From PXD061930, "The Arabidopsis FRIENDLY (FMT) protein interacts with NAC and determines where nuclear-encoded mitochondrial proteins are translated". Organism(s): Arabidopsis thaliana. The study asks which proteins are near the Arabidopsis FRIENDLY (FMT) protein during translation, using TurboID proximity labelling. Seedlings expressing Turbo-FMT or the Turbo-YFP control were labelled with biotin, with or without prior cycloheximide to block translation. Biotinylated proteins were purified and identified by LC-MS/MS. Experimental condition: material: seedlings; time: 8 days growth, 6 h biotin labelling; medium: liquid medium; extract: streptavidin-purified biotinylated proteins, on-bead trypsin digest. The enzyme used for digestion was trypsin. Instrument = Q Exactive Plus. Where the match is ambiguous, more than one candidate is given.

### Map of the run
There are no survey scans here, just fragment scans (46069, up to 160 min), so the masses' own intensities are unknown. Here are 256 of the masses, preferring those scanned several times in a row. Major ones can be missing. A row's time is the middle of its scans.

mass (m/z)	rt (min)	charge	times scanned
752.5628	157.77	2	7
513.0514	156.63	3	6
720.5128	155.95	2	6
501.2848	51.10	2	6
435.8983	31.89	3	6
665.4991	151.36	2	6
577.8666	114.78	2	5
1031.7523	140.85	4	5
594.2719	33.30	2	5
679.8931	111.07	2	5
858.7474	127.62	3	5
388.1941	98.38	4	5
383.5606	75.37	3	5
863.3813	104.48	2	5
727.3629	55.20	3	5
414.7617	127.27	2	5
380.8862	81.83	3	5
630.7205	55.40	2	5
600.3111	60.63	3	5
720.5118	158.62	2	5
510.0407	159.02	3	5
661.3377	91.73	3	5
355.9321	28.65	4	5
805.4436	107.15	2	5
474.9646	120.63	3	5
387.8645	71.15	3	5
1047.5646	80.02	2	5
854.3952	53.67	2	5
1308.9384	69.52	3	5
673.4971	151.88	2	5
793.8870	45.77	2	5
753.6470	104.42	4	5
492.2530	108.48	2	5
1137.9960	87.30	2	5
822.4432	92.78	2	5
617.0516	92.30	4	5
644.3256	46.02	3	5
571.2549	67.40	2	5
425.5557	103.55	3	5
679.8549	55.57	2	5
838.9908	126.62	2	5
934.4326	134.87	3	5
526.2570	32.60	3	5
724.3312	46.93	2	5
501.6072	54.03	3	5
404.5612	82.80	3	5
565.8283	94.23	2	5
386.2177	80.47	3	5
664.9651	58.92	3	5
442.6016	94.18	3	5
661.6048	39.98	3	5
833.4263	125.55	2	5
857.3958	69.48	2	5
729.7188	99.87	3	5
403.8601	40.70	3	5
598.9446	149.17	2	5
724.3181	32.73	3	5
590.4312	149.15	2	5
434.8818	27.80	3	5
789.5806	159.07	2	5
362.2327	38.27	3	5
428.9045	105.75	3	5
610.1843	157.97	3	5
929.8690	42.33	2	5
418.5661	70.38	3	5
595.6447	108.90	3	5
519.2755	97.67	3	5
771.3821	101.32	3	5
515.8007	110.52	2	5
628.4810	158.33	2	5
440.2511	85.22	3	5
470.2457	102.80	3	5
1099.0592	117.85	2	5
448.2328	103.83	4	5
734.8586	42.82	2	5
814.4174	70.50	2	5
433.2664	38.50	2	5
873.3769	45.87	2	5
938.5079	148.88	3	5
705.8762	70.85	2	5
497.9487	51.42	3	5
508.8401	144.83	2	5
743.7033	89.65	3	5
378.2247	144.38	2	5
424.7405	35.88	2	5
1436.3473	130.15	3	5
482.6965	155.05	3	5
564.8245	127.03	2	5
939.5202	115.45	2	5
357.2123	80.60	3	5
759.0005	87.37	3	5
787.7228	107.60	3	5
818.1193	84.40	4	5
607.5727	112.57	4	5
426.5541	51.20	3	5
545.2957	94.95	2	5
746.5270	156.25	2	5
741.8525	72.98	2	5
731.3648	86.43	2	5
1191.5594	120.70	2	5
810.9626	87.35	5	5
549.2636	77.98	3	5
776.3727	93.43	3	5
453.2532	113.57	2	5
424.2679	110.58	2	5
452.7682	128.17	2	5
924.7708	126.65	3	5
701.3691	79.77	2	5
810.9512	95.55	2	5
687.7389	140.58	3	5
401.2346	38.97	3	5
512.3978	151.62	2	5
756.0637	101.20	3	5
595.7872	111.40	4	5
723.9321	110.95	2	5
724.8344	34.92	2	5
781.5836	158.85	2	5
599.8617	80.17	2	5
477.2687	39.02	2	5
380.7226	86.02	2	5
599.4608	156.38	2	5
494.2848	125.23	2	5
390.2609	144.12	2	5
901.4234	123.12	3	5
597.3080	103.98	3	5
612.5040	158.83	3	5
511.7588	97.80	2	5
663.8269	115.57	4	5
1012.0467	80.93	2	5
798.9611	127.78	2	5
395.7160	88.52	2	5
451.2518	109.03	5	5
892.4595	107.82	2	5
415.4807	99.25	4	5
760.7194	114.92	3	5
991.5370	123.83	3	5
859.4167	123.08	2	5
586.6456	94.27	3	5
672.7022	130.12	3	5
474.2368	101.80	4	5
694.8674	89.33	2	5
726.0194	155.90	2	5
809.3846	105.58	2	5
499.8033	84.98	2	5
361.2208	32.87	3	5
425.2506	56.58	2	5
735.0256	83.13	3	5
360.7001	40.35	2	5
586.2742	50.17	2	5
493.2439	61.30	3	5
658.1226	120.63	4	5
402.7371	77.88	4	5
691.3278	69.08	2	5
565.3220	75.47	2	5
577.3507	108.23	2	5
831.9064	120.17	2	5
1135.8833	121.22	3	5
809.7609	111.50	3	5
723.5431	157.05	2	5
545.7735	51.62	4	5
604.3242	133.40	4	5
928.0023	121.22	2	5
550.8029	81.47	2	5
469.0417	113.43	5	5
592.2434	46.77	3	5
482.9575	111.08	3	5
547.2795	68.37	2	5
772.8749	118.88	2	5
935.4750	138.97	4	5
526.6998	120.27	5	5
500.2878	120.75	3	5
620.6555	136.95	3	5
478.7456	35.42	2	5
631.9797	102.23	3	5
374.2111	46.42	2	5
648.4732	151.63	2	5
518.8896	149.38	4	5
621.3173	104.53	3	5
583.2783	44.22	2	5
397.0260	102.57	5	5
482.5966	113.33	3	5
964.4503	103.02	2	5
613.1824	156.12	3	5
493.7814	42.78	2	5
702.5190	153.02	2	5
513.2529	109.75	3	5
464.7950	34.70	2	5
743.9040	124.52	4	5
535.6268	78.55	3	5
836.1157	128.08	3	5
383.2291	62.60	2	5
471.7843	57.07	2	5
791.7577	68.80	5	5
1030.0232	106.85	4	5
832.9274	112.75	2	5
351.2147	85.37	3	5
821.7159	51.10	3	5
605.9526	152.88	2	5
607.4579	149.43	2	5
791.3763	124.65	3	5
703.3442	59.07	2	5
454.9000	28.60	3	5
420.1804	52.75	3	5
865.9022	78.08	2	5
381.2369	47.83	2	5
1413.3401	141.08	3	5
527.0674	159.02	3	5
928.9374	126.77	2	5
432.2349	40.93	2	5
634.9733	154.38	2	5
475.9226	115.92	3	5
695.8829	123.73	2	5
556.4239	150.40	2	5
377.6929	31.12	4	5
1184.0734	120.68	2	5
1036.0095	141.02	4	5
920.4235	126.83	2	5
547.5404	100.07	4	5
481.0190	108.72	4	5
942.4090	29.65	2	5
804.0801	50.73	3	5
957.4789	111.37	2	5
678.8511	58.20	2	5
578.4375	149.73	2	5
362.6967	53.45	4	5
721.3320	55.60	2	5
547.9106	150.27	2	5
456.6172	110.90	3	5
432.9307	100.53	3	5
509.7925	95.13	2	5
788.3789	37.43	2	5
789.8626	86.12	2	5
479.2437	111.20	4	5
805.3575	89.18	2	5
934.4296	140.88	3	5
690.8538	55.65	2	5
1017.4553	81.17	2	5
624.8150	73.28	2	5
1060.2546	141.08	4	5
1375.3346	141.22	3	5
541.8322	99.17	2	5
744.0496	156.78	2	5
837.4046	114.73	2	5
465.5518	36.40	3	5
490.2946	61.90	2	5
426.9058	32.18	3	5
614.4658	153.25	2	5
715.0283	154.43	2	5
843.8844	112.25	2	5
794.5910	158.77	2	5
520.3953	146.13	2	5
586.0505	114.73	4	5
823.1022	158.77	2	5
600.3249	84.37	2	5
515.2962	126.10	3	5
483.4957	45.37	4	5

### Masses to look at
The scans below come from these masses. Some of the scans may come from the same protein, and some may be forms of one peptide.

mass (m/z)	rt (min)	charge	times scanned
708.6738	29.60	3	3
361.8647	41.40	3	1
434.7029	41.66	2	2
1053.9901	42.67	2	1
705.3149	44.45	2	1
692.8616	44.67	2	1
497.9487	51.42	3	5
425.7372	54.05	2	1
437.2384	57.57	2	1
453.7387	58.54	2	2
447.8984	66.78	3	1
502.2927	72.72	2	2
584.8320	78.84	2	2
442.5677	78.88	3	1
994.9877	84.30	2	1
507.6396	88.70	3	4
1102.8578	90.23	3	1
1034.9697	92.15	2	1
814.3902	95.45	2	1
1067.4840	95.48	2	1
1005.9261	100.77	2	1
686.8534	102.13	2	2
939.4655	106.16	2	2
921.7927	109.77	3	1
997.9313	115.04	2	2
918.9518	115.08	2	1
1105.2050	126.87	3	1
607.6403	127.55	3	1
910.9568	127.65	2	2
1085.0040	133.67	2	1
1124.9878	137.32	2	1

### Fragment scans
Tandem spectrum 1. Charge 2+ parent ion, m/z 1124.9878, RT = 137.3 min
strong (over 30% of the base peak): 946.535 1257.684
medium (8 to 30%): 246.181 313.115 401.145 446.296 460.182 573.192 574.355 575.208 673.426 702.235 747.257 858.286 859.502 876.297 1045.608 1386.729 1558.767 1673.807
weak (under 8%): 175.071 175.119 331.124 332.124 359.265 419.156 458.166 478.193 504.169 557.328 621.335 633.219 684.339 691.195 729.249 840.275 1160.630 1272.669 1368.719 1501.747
Plausible peptides:
* SSS(+79.97)SFDGDEPDVSWVQSLVK (toss-up)
* SSSS(+79.97)FDGDEPDVSWVQSLVK (toss-up)
Localization is not certain.
Fragment matches for the leading candidate: 175.07 [b2] | 246.18 [y2] | 331.12 [b4-H3PO4] | 359.27 [y3] | 446.30 [y4] | 478.19 [b5-H3PO4] | 557.33 [y5-NH3] | 574.36 [y5] | 673.43 [y6] | 684.34 [int(PDVSWV)] | 691.20 [b6] | 859.50 [y7] | 946.54 [y8] | 1045.61 [y9] | 1160.63 [y10] | 1257.68 [y11] | 1368.72 [y12-H2O] | 1386.73 [y12] | 1501.75 [y13] | 1558.77 [y14] | 1673.81 [y15]

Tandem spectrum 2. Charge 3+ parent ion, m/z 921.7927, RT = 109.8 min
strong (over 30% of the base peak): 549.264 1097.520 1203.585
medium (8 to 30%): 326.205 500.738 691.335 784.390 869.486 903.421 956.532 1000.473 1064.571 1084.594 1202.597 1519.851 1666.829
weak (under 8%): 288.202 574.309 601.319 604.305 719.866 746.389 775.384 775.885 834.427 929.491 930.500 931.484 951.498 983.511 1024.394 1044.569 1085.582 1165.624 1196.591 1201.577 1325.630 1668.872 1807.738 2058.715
Plausible peptides:
* KPHTSTADLLTWSEVPPPDSPSSASR (very likely)
Fragment matches: 500.74 [y10++] | 549.26 [y11++] | 574.31 [b11-H2O++] | 604.31 [y6] | 691.34 [y7] | 719.87 [b13++] | 775.38 [b14-H2O++] | 775.89 [b14-NH3++] | 784.39 [b14++] | 903.42 [y9] | 1000.47 [y10] | 1064.57 [b10] | 1097.52 [y11] | 1165.62 [b11] | 1196.59 [y12] | 1325.63 [y13] | 1666.83 [b15]

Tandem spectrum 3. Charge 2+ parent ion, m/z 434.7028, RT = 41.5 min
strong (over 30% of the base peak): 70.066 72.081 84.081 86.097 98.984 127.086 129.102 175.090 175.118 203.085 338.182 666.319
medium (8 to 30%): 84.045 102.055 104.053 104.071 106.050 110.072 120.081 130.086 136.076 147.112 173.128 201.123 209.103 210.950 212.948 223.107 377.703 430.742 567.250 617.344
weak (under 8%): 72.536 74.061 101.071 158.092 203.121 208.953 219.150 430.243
Plausible peptides:
* AMVNDYR (near certain)
Fragment matches: 72.08 [Imm-V] | 104.05 [Imm-M] | 136.08 [Imm-Y] | 158.09 [y1-NH3] | 175.09 [a2] | 175.12 [y1] | 203.09 [b2] | 338.18 [y2] | 567.25 [y4] | 666.32 [y5]

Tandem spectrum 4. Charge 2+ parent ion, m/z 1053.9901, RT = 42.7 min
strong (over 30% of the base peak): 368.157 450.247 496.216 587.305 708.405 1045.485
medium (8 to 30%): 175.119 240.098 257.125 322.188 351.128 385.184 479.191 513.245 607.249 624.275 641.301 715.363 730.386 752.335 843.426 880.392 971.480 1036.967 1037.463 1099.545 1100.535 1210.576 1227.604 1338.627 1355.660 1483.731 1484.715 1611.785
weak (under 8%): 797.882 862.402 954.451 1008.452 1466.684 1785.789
Plausible peptides:
* (-17.03)-QQQQQQQQQQQQHQFR (near certain)
Fragment matches: 175.12 [y1] | 240.10 [b2] | 257.13 [int(QQ)] | 322.19 [y2] | 351.13 [b3-NH3] | 368.16 [b3] | 385.18 [int(QQQ)] | 450.25 [y3] | 479.19 [b4-NH3] | 496.22 [b4] | 513.25 [int(QQQQ)] | 587.31 [y4] | 607.25 [b5-NH3] | 624.28 [b5] | 715.36 [y5] | 752.34 [b6] | 797.88 [y12-NH3++] | 843.43 [y6] | 880.39 [b7] | 954.45 [y7-NH3] | 971.48 [y7] | 1008.45 [b8] | 1045.49 [prec-NH3++] | 1099.55 [y8] | 1210.58 [y9-NH3] | 1227.60 [y9] | 1338.63 [y10-NH3] | 1355.66 [y10] | 1466.68 [y11-NH3] | 1483.73 [y11] | 1611.79 [y12]

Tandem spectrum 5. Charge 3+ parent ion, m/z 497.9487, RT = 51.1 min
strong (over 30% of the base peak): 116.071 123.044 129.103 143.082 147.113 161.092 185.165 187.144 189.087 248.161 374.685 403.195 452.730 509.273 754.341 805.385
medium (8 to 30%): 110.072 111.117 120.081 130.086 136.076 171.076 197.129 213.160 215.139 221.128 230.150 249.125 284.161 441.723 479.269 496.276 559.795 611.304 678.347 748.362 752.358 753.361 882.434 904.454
Plausible peptides: unidentified

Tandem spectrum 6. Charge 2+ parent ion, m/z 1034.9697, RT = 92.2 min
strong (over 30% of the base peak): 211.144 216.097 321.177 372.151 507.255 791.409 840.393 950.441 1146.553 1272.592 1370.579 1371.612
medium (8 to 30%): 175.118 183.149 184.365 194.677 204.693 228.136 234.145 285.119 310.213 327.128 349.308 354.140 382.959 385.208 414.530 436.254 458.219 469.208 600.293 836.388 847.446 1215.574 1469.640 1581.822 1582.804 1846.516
Plausible peptides:
* TNSSPIVGS(+79.97)PVNNNTWSSK (near certain)
Fragment matches: 183.15 [int(PI-CO)] | 211.14 [int(PI)] | 216.10 [b2] | 234.15 [y2] | 285.12 [b3-H2O] | 310.21 [int(PIV)] | 321.18 [y3] | 372.15 [b4-H2O] | 385.21 [int(SSPI)] | 469.21 [b5-H2O] | 507.26 [y4] | 600.29 [b6] | 791.41 [y15-H3PO4++] | 836.39 [y7] | 840.39 [y15++] | 1146.55 [y10] | 1215.57 [y11-H3PO4] | 1272.59 [y12-H3PO4] | 1370.58 [y12] | 1469.64 [y13]

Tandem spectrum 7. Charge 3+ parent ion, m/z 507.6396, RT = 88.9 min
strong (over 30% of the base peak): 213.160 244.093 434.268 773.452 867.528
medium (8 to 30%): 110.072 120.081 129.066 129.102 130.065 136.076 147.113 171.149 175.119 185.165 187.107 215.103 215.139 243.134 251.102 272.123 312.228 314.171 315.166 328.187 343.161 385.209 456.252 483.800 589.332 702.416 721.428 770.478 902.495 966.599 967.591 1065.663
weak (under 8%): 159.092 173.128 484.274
Plausible peptides:
* AGDVIVVPPKLEGVK (near certain)
Fragment matches: 129.07 [b2] | 129.10 [y1-H2O] | 147.11 [y1] | 185.17 [int(VI-CO)] | 187.11 [int(DV-CO)] | 213.16 [int(VI)] | 215.10 [int(DV)] | 215.14 [int(LE-CO)] | 243.13 [int(LE)] | 244.09 [b3] | 272.12 [int(GDV)] | 312.23 [int(VIV)] | 315.17 [a4] | 328.19 [int(DVI)] | 343.16 [b4] | 385.21 [int(GDVI)] | 434.27 [y8++] | 483.80 [y9++] | 770.48 [y7] | 867.53 [y8] | 966.60 [y9] | 1065.66 [y10]

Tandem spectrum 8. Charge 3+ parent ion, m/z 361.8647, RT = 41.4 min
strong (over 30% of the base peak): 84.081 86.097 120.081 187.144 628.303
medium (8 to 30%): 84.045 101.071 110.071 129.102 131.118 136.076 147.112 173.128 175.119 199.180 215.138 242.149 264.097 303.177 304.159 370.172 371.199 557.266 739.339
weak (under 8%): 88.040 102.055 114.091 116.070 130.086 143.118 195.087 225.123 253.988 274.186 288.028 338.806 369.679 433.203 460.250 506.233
Plausible peptides:
* TLLQAADHSK (near certain)
Fragment matches: 84.05 [Imm-Q-NH3] | 84.08 [Imm-K-NH3] | 86.10 [Imm-L/I] | 88.04 [Imm-D] | 101.07 [Imm-Q] | 110.07 [Imm-H] | 129.10 [y1-H2O] | 130.09 [y1-NH3] | 147.11 [y1] | 187.14 [a2] | 215.14 [b2] | 242.15 [int(LQ)] | 369.68 [y7-H2O++] | 370.17 [y7-NH3++] | 371.20 [y3] | 557.27 [y5] | 628.30 [y6] | 739.34 [y7-NH3]

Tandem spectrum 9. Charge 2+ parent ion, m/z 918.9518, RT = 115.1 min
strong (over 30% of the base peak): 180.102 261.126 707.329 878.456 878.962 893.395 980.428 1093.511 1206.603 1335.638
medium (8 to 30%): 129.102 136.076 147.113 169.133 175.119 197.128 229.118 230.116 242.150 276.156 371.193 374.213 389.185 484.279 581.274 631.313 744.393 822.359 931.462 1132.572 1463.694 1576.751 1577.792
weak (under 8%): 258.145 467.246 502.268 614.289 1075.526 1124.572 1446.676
Plausible peptides:
* LM(+15.99)LQELLSADGSSTAER (near certain)
Fragment matches: 175.12 [y1] | 197.13 [b2-CH4SO] | 242.15 [int(LQ)] | 261.13 [b2] | 371.19 [int(LQE)] | 374.21 [b3] | 389.19 [int(M(+15.99)LQ)] | 484.28 [int(LQEL)] | 502.27 [b4] | 614.29 [b5-NH3] | 631.31 [b5] | 707.33 [y7] | 744.39 [b6] | 822.36 [y8] | 893.40 [y9] | 980.43 [y10] | 1093.51 [y11] | 1206.60 [y12] | 1335.64 [y13] | 1446.68 [y14-NH3] | 1463.69 [y14]

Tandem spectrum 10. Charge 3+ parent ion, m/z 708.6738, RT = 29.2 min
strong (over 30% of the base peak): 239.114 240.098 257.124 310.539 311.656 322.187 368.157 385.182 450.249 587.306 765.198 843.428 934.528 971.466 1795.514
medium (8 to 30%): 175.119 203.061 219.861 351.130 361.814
Compared with scan 4, this peptide measures about 17.03 Da heavier. Recurring here: that scan's y1, y2, y3, y4, y6 and y7. Shifted by that mass: that scan's b3 to 385.18.
Plausible peptides:
* QQQQQQQQQQQQHQFR (near certain)
Fragment matches: 175.12 [y1] | 239.11 [b2-H2O] | 240.10 [b2-NH3] | 257.12 [b2] | 322.19 [y2] | 368.16 [b3-NH3] | 385.18 [b3] | 450.25 [y3] | 587.31 [y4] | 843.43 [y6] | 971.47 [y7]

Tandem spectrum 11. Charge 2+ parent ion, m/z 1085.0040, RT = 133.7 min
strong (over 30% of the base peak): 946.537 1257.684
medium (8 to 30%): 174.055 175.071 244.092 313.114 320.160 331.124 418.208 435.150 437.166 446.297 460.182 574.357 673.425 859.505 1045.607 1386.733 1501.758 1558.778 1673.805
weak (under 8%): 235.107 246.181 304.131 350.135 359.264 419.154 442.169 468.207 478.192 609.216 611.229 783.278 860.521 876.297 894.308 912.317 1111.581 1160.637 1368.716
Plausible peptides:
* SSSSFDGDEPDVSWVQSLVK (near certain)
Fragment matches: 175.07 [b2] | 235.11 [int(SF)] | 244.09 [b3-H2O] | 246.18 [y2] | 331.12 [b4-H2O] | 350.14 [int(SFD)] | 359.26 [y3] | 435.15 [int(FDGD)] | 437.17 [int(SSFD)] | 446.30 [y4] | 478.19 [b5-H2O] | 574.36 [y5] | 611.23 [b6] | 673.43 [y6] | 783.28 [b8] | 859.51 [y7] | 894.31 [b9-H2O] | 912.32 [b9] | 946.54 [y8] | 1045.61 [y9] | 1160.64 [y10] | 1257.68 [y11] | 1368.72 [y12-H2O] | 1386.73 [y12] | 1501.76 [y13] | 1558.78 [y14] | 1673.81 [y15]

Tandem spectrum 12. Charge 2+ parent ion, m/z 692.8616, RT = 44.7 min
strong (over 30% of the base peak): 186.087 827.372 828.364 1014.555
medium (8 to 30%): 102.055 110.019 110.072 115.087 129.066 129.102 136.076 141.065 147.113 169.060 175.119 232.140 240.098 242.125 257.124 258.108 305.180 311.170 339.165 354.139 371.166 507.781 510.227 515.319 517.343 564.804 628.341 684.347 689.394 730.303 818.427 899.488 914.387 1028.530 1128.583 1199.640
Plausible peptides:
* GQANPVEGDTLKR (near certain)
Fragment matches: 102.06 [Imm-E] | 169.06 [b2-NH3] | 175.12 [y1] | 186.09 [b2] | 240.10 [b3-NH3] | 257.12 [b3] | 311.17 [int(NPV)] | 354.14 [b4-NH3] | 371.17 [b4] | 507.78 [y9++] | 517.34 [y4] | 564.80 [y10++] | 684.35 [prec-NH3++] | 689.39 [y6] | 818.43 [y7] | 899.49 [y8-H2O] | 1014.56 [y9] | 1128.58 [y10] | 1199.64 [y11]

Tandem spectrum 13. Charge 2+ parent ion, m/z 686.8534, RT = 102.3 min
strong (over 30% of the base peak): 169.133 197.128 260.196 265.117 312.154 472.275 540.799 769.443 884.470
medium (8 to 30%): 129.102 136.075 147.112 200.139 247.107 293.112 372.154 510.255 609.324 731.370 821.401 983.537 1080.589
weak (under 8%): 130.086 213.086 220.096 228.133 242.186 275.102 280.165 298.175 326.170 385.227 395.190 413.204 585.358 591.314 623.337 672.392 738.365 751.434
Plausible peptides:
* EYPVDPSLPDIK (near certain)
Fragment matches: 129.10 [y1-H2O] | 130.09 [y1-NH3] | 136.08 [Imm-Y] | 147.11 [y1] | 169.13 [int(PV-CO)] | 197.13 [int(PV)] | 213.09 [int(DP)] | 242.19 [y2-H2O] | 260.20 [y2] | 265.12 [a2] | 275.10 [b2-H2O] | 280.17 [int(PSL-H2O)] | 293.11 [b2] | 298.18 [int(PSL)] | 312.15 [int(PVD)] | 326.17 [int(LPD)] | 372.15 [b3-H2O] | 385.23 [y7++] | 413.20 [int(DPSL)] | 472.28 [y4] | 510.26 [int(PSLPD)] | 540.80 [y10++] | 585.36 [y5] | 609.32 [int(PVDPSL)] | 623.34 [int(PSLPDI)] | 672.39 [y6] | 751.43 [y7-H2O] | 769.44 [y7] | 884.47 [y8] | 983.54 [y9] | 1080.59 [y10]

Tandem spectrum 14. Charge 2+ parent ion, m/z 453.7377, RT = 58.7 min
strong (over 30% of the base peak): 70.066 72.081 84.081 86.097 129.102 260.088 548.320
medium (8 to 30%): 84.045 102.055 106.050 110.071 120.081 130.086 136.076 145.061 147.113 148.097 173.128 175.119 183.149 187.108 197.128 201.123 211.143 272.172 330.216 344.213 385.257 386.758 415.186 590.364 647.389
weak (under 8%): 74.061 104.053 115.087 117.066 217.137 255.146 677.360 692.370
Plausible peptides: unknown

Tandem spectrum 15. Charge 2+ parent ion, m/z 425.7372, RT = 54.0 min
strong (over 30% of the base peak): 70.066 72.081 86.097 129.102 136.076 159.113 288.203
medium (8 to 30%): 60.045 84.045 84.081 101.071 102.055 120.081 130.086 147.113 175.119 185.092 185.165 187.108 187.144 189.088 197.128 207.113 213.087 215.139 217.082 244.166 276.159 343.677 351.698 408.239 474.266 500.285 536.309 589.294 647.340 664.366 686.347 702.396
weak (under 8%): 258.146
Plausible peptides:
* SVQFIEK (near certain)
Fragment matches: 60.05 [a1] | 72.08 [Imm-V] | 84.05 [Imm-E-H2O] | 84.08 [Imm-K-NH3] | 86.10 [Imm-L/I] | 101.07 [Imm-Q] | 102.06 [Imm-E] | 120.08 [Imm-F] | 129.10 [y1-H2O] | 130.09 [y1-NH3] | 147.11 [y1] | 159.11 [a2] | 187.11 [b2] | 258.15 [y2-H2O] | 276.16 [y2] | 536.31 [y4] | 647.34 [y5-NH3] | 664.37 [y5] | 686.35 [b6-H2O]

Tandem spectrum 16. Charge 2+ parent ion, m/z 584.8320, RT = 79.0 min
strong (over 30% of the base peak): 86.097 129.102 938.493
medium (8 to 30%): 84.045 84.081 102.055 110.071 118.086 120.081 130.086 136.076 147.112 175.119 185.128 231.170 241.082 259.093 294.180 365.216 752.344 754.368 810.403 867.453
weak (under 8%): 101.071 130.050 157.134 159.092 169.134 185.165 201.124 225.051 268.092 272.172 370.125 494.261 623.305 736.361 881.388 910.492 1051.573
Plausible peptides:
* KPPGGETSIALV (very likely)
Fragment matches: 84.05 [Imm-E-H2O] | 84.08 [Imm-K-NH3] | 86.10 [Imm-L/I] | 102.06 [Imm-E] | 118.09 [y1] | 157.13 [int(IA-CO)] | 185.13 [int(IA)] | 201.12 [int(SI)] | 231.17 [y2] | 736.36 [b8-H2O] | 754.37 [b8] | 867.45 [b9] | 910.49 [a10] | 938.49 [b10] | 1051.57 [b11]

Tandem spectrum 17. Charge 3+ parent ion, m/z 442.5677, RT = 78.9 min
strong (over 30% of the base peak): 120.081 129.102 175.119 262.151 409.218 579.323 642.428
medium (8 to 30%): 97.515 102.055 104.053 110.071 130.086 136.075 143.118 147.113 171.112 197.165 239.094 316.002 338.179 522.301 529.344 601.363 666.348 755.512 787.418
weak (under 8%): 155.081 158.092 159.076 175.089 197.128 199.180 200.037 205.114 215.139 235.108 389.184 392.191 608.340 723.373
Plausible peptides:
* MKEITGSGIFSR (near certain)
Fragment matches: 102.06 [Imm-E] | 104.05 [Imm-M] | 120.08 [Imm-F] | 143.12 [int(GI-CO)] | 158.09 [y1-NH3] | 159.08 [int(TG)] | 171.11 [int(GI)] | 175.12 [y1] | 197.13 [int(IT-H2O)] | 205.11 [y3++] | 215.14 [int(IT)] | 235.11 [int(FS)] | 262.15 [y2] | 389.18 [b3] | 392.19 [y3-NH3] | 409.22 [y3] | 522.30 [y4] | 579.32 [y5] | 666.35 [y6] | 723.37 [y7]

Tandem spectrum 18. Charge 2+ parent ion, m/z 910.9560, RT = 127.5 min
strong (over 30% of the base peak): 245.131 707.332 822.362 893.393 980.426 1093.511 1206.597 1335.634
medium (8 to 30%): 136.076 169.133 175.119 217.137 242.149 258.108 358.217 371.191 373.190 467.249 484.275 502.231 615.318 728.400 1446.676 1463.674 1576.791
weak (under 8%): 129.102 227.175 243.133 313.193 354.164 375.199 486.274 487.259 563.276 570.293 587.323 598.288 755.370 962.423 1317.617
Against scan 9, this peptide measures about 15.99 Da lighter. Shared peaks include that scan's y1, y7, y8, y9, y10, y11, y12 and y13. Shifted by that mass: that scan's b2 to 245.13, b3 to 358.22, b4 to 486.27, b5 to 615.32, b6 to 728.40.
Plausible peptides:
* LMLQELLSADGSSTAER (near certain)
Fragment matches: 175.12 [y1] | 217.14 [a2] | 227.18 [int(LL)] | 242.15 [int(LQ)] | 243.13 [int(EL)] | 245.13 [b2] | 258.11 [int(QE)] | 358.22 [b3] | 371.19 [int(LQE)] | 373.19 [int(MLQ)] | 375.20 [y3] | 484.28 [int(LQEL)] | 486.27 [b4] | 502.23 [int(MLQE)] | 563.28 [y5] | 587.32 [a5] | 598.29 [b5-NH3] | 615.32 [b5] | 707.33 [y7] | 728.40 [b6] | 822.36 [y8] | 893.39 [y9] | 962.42 [y10-H2O] | 980.43 [y10] | 1093.51 [y11] | 1206.60 [y12] | 1317.62 [y13-H2O] | 1335.63 [y13] | 1446.68 [y14-NH3] | 1576.79 [y15]

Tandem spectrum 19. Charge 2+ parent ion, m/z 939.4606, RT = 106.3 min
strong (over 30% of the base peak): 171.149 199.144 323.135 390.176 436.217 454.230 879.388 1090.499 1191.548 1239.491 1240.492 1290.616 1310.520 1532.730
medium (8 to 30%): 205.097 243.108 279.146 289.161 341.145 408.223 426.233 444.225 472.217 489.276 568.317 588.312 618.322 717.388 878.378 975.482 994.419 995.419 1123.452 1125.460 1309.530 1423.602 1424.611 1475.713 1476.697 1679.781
Plausible peptides:
* VVFGGQVTDEEVESLNR (very likely)
Fragment matches: 171.15 [a2] | 199.14 [b2] | 205.10 [int(FG)] | 243.11 [int(GGQ)] | 289.16 [y2] | 390.18 [int(FGGQ)] | 489.28 [y4] | 588.31 [b6] | 618.32 [y5] | 717.39 [y6] | 975.48 [y8] | 1090.50 [y9] | 1191.55 [y10] | 1290.62 [y11] | 1475.71 [y13] | 1476.70 [b14] | 1532.73 [y14] | 1679.78 [y15]

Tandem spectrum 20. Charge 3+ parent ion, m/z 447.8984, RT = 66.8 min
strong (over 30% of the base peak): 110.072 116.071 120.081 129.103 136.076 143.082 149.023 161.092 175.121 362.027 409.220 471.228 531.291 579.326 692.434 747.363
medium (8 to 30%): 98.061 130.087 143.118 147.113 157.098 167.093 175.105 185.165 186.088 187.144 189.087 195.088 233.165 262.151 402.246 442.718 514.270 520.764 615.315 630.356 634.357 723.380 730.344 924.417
Relative to scan 17, this peptide measures about 15.99 Da heavier. The peaks in common include scan 17's y1, y2, y3, y5 and y7.
Plausible peptides:
* M(+15.99)KEITGSGIFSR (very likely)
Fragment matches: 120.08 [Imm-F] | 175.12 [y1] | 262.15 [y2] | 409.22 [y3] | 579.33 [y5] | 723.38 [y7]

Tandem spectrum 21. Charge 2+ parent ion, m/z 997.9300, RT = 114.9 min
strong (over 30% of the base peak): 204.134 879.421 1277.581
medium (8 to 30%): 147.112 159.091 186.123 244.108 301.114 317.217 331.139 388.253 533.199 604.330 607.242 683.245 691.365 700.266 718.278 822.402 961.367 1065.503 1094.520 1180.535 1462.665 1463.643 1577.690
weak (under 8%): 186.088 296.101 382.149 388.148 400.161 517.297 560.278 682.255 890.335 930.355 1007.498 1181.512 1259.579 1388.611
Plausible peptides:
* WGSSN(+0.98)GQPDWGMSSEALGK (near certain)
Fragment matches: 147.11 [y1] | 159.09 [Imm-W] | 186.09 [int(GQ)] | 186.12 [y2-H2O] | 204.13 [y2] | 244.11 [b2] | 301.11 [int(N(+0.98)GQ)] | 317.22 [y3] | 331.14 [b3] | 388.15 [int(SN(+0.98)GQ)] | 388.25 [y4] | 400.16 [b4-H2O] | 517.30 [y5] | 533.20 [b5] | 604.33 [y6] | 691.37 [y7] | 700.27 [b7-H2O] | 718.28 [b7] | 822.40 [y8] | 879.42 [y9] | 930.36 [b9] | 1065.50 [y10] | 1180.54 [y11] | 1259.58 [y12-H2O] | 1277.58 [y12] | 1388.61 [y13-NH3] | 1462.67 [y14] | 1577.69 [y15]

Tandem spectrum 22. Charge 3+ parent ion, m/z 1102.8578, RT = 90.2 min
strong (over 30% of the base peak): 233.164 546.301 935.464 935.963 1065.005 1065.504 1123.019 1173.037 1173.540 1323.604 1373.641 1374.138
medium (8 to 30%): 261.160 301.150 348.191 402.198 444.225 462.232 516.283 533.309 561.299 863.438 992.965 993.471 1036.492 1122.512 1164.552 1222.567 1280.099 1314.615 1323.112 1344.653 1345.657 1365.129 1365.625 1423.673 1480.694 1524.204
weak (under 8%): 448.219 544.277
Plausible peptides: not identified

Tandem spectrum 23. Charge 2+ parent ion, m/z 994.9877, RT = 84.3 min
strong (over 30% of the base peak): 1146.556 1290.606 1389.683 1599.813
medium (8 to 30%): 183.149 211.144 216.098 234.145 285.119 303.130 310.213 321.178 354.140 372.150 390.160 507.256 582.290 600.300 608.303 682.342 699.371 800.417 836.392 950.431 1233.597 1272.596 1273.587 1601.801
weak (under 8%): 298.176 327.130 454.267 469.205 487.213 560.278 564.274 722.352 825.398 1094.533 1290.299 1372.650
Compared with scan 6, this peptide measures about 79.96 Da lighter. The peaks in common include scan 6's b2, b6, y2, y3, y4, y7 and y10. Shifted by that mass, divided by the ion's charge: scan 6's y12 to 1290.61, y13 to 1389.68, y15++ to 800.42.
Plausible peptides:
* TNSSPIVGSPVNNNTWSSK (near certain)
Fragment matches: 183.15 [int(PI-CO)] | 211.14 [int(PI)] | 216.10 [b2] | 234.15 [y2] | 285.12 [b3-H2O] | 298.18 [int(SPI)] | 303.13 [b3] | 310.21 [int(PIV)] | 321.18 [y3] | 372.15 [b4-H2O] | 390.16 [b4] | 454.27 [int(PIVGS)] | 469.21 [b5-H2O] | 487.21 [b5] | 507.26 [y4] | 582.29 [b6-H2O] | 600.30 [b6] | 608.30 [y5] | 682.34 [b7-NH3] | 699.37 [b7] | 722.35 [y6] | 800.42 [y15++] | 825.40 [b9-H2O] | 836.39 [y7] | 950.43 [y8] | 1146.56 [y10] | 1233.60 [y11] | 1272.60 [y12-H2O] | 1273.59 [y12-NH3] | 1290.61 [y12] | 1372.65 [y13-NH3] | 1389.68 [y13] | 1599.81 [y15]

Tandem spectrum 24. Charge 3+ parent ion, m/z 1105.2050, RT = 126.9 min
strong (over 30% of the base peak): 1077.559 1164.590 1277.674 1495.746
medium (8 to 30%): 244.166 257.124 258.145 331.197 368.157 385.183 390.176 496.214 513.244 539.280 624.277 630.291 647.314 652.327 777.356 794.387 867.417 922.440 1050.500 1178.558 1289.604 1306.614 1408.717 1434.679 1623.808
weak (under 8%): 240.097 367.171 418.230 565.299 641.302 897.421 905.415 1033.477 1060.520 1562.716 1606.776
Plausible peptides:
* SAVFNQFQQQQQQQQSMLSPINTSFSSPK (near certain)
Fragment matches: 244.17 [y2] | 257.12 [int(QQ)] | 258.15 [b3] | 331.20 [y3] | 385.18 [int(QQQ)] | 390.18 [int(FNQ)] | 418.23 [y4] | 513.24 [int(QQQQ)] | 539.28 [y10++] | 565.30 [y5] | 630.29 [b6-NH3] | 647.31 [b6] | 652.33 [y6] | 777.36 [b7-NH3] | 794.39 [b7] | 867.42 [y8] | 905.42 [b8-NH3] | 922.44 [b8] | 1033.48 [b9-NH3] | 1050.50 [b9] | 1060.52 [y10-NH3] | 1077.56 [y10] | 1164.59 [y11] | 1178.56 [b10] | 1277.67 [y12] | 1289.60 [b11-NH3] | 1306.61 [b11] | 1408.72 [y13] | 1434.68 [b12] | 1495.75 [y14] | 1562.72 [b13] | 1606.78 [y15-NH3] | 1623.81 [y15]

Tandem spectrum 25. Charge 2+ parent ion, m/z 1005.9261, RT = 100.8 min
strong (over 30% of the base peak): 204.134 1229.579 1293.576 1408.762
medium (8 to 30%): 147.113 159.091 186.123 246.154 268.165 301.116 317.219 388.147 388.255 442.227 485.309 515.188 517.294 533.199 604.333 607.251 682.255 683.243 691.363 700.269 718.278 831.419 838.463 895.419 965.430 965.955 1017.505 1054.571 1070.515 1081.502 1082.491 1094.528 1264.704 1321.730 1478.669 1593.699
Compared with scan 21, the neutral mass is about 15.99 Da heavier. The peaks in common include scan 21's b7, y1, y2, y3, y4, y5, y6 and y7. Shifted by that mass: that scan's y9 to 895.42, y10 to 1081.50, y12 to 1293.58, y14 to 1478.67, y15 to 1593.70.
Plausible peptides:
* WGSSN(+0.98)GQPDWGM(+15.99)SSEALGK (near certain)
Fragment matches: 147.11 [y1] | 159.09 [Imm-W] | 186.12 [y2-H2O] | 204.13 [y2] | 301.12 [int(N(+0.98)GQ)] | 317.22 [y3] | 388.15 [int(SN(+0.98)GQ)] | 388.26 [y4] | 515.19 [b5-H2O] | 517.29 [y5] | 533.20 [b5] | 604.33 [y6] | 691.36 [y7] | 700.27 [b7-H2O] | 718.28 [b7] | 831.42 [y9-CH4SO] | 895.42 [y9] | 1017.51 [y10-CH4SO] | 1081.50 [y10] | 1229.58 [y12-CH4SO] | 1293.58 [y12] | 1478.67 [y14] | 1593.70 [y15]

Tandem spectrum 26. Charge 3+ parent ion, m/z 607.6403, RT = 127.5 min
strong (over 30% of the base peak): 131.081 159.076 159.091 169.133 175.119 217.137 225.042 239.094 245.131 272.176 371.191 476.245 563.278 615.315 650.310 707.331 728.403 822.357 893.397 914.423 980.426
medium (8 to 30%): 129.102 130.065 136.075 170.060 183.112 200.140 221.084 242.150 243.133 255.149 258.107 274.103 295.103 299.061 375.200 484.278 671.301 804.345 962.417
The same neutral mass as scan 18, at another charge and at about the same time. Shared peaks include scan 18's b6, y1, y3, y5, y7, y8, y9 and y10.
Plausible peptides:
* LMLQELLSADGSSTAER (near certain)
Fragment matches: 131.08 [int(SA-CO)] | 159.08 [int(SA)] | 175.12 [y1] | 217.14 [a2] | 242.15 [int(LQ)] | 243.13 [int(EL)] | 245.13 [b2] | 258.11 [int(QE)] | 274.10 [int(SAD)] | 371.19 [int(LQE)] | 375.20 [y3] | 476.25 [y4] | 484.28 [int(LQEL)] | 563.28 [y5] | 615.32 [b5] | 650.31 [y6] | 707.33 [y7] | 728.40 [b6] | 804.35 [y8-H2O] | 822.36 [y8] | 893.40 [y9] | 962.42 [y10-H2O] | 980.43 [y10]

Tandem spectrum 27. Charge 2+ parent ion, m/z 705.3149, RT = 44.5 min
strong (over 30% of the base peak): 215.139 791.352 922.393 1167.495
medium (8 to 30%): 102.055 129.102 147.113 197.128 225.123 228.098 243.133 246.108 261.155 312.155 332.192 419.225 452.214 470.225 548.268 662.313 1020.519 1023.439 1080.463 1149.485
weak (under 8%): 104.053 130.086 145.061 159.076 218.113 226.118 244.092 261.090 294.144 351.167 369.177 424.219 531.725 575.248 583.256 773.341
Plausible peptides:
* ELSGTMENESANK (near certain)
Fragment matches: 102.06 [a1] | 104.05 [Imm-M] | 129.10 [y1-H2O] | 130.09 [y1-NH3] | 145.06 [int(SG)] | 147.11 [y1] | 159.08 [int(GT)] | 215.14 [a2] | 225.12 [b2-H2O] | 228.10 [int(SGT-H2O)] | 243.13 [b2] | 244.09 [int(EN)] | 246.11 [int(SGT)] | 261.09 [int(ME)] | 261.16 [y2] | 312.16 [b3-H2O] | 332.19 [y3] | 369.18 [b4-H2O] | 419.23 [y4] | 470.23 [b5-H2O] | 531.73 [y10-H2O++] | 548.27 [y5] | 575.25 [y11-H2O++] | 662.31 [y6] | 773.34 [y7-H2O] | 791.35 [y7] | 922.39 [y8] | 1023.44 [y9] | 1080.46 [y10] | 1167.50 [y11]

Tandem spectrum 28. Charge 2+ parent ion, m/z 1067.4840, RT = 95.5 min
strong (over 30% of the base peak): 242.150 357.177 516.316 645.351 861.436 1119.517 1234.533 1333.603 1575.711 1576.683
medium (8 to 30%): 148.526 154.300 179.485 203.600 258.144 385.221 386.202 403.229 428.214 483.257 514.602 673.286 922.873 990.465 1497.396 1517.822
Plausible peptides:
* LQDAMNQVDEESEELQQK (near certain)
Fragment matches: 242.15 [b2] | 258.14 [y2-NH3] | 357.18 [b3] | 385.22 [y3-H2O] | 386.20 [y3-NH3] | 403.23 [y3] | 428.21 [b4] | 516.32 [y4] | 645.35 [y5] | 673.29 [b6] | 861.44 [y7] | 990.47 [y8] | 1119.52 [y9] | 1234.53 [y10] | 1333.60 [y11] | 1575.71 [y13]

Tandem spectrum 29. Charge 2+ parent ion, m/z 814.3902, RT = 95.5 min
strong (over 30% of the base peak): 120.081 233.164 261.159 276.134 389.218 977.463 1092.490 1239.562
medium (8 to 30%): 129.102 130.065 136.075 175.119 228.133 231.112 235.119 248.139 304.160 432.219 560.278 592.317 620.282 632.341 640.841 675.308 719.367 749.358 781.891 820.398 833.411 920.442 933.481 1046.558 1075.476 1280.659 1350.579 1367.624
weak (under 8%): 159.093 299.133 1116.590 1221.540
Plausible peptides:
* IFQFN(+0.98)GSNSSIQER (near certain)
Fragment matches: 120.08 [Imm-F] | 175.12 [y1] | 233.16 [a2] | 248.14 [int(FQ-CO)] | 261.16 [b2] | 276.13 [int(FQ)] | 304.16 [y2] | 389.22 [b3] | 432.22 [y3] | 620.28 [y11++] | 632.34 [y5] | 675.31 [y12-H2O++] | 719.37 [y6] | 833.41 [y7] | 920.44 [y8] | 977.46 [y9] | 1092.49 [y10] | 1221.54 [y11-H2O] | 1239.56 [y11] | 1350.58 [y12-NH3] | 1367.62 [y12]

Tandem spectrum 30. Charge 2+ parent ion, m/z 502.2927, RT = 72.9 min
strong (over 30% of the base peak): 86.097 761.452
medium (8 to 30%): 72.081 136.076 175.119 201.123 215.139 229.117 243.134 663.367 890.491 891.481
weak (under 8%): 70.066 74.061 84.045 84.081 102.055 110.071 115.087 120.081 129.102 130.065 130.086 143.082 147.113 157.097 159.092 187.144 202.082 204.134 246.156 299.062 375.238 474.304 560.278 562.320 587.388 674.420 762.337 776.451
Plausible peptides: unassigned

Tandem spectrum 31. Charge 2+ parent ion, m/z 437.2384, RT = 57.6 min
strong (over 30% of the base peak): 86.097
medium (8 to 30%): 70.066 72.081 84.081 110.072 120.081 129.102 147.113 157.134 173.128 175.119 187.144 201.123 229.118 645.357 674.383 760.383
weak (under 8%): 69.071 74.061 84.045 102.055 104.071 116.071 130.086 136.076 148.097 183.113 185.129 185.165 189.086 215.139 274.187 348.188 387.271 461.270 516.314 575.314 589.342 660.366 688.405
Plausible peptides:
* IDEELVR (very likely)
Fragment matches: 72.08 [Imm-V] | 84.05 [Imm-E-H2O] | 86.10 [Imm-L/I] | 102.06 [Imm-E] | 175.12 [y1] | 201.12 [a2] | 229.12 [b2] | 274.19 [y2] | 387.27 [y3] | 516.31 [y4] | 645.36 [y5] | 760.38 [y6]

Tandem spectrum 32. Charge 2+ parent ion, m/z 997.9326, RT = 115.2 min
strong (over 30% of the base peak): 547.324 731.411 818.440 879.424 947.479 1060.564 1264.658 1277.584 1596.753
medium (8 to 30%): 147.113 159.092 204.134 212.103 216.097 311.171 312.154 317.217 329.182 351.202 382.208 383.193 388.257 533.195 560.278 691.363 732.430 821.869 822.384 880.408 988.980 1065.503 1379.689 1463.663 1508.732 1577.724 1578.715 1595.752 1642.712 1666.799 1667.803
Same precursor as scan 21 and at about the same time. The peaks in common include scan 21's y1, y2, y3, y4, y7, y9, y10 and y12.
Plausible peptides:
* WGSSN(+0.98)GQPDWGMSSEALGK (very likely)
Fragment matches: 147.11 [y1] | 159.09 [Imm-W] | 204.13 [y2] | 317.22 [y3] | 388.26 [y4] | 533.20 [b5] | 691.36 [y7] | 879.42 [y9] | 1065.50 [y10] | 1277.58 [y12]

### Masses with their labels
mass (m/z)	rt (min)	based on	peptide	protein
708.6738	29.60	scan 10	QQQQQQQQQQQQHQFR	At2g41900
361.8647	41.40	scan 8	TLLQAADHSK	VLN4
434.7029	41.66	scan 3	AMVNDYR	At2g41900
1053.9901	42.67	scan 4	(-17.03)-QQQQQQQQQQQQHQFR	At2g41900
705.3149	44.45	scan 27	ELSGTMENESANK	N-lysine methyltransferase (F4IA48)
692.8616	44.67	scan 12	GQANPVEGDTLKR	VLN4
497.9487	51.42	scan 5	unknown	-
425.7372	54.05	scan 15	SVQFIEK	CAMTA5
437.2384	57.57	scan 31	IDEELVR	-
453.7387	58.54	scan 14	unknown	-
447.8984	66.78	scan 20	M(+15.99)KEITGSGIFSR	N-lysine methyltransferase (F4IA48)
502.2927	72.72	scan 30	unknown	-
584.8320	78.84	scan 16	KPPGGETSIALV	N-lysine methyltransferase (F4IA48)
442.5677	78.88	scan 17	MKEITGSGIFSR	N-lysine methyltransferase (F4IA48)
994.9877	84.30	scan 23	TNSSPIVGSPVNNNTWSSK	At2g41900
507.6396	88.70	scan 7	AGDVIVVPPKLEGVK	At2g41900
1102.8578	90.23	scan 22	unknown	-
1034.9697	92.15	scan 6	TNSSPIVGS(+79.97)PVNNNTWSSK	At2g41900
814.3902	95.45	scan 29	IFQFN(+0.98)GSNSSIQER	VLN4
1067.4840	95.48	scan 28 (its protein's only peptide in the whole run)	LQDAMNQVDEESEELQQK	VPS37-2 (rests on one peptide)
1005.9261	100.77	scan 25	WGSSN(+0.98)GQPDWGM(+15.99)SSEALGK	At2g41900
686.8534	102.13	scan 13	EYPVDPSLPDIK	At2g41900
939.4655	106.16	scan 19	VVFGGQVTDEEVESLNR	N-lysine methyltransferase (F4IA48)
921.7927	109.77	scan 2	KPHTSTADLLTWSEVPPPDSPSSASR	N-lysine methyltransferase (F4IA48)
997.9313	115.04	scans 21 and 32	WGSSN(+0.98)GQPDWGMSSEALGK	At2g41900
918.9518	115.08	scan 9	LM(+15.99)LQELLSADGSSTAER	At2g41900
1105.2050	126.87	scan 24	SAVFNQFQQQQQQQQSMLSPINTSFSSPK	At2g41900
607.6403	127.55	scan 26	LMLQELLSADGSSTAER	At2g41900
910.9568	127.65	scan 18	LMLQELLSADGSSTAER	At2g41900
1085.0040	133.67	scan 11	SSSSFDGDEPDVSWVQSLVK	At2g41900
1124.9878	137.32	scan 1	SSS(+79.97)SFDGDEPDVSWVQSLVK (site uncertain)	At2g41900

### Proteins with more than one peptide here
- Scans 1, 3, 4, 6, 7, 9, 10, 11, 13, 18, 21, 23, 24, 25, 26 and 32: 9 peptides of Zinc finger CCCH domain-containing protein 30 (At2g41900, P93755). These scans cover residues 86-92, 165-196, 242-253, 515-543, 581-596, 605-642 and 645-664 of its 716 residues.
- Scans 2, 16, 17, 19, 20 and 27: 5 peptides of N-lysine methyltransferase (At1g78150, F4IA48). These scans cover residues 9-34, 49-65, 103-114, 161-173 and 292-303 of its 303 residues.
- Scans 8, 12 and 29: 3 peptides of Villin-4 (VLN4, O65570). These scans cover residues 176-189, 262-274 and 405-414 of its 974 residues.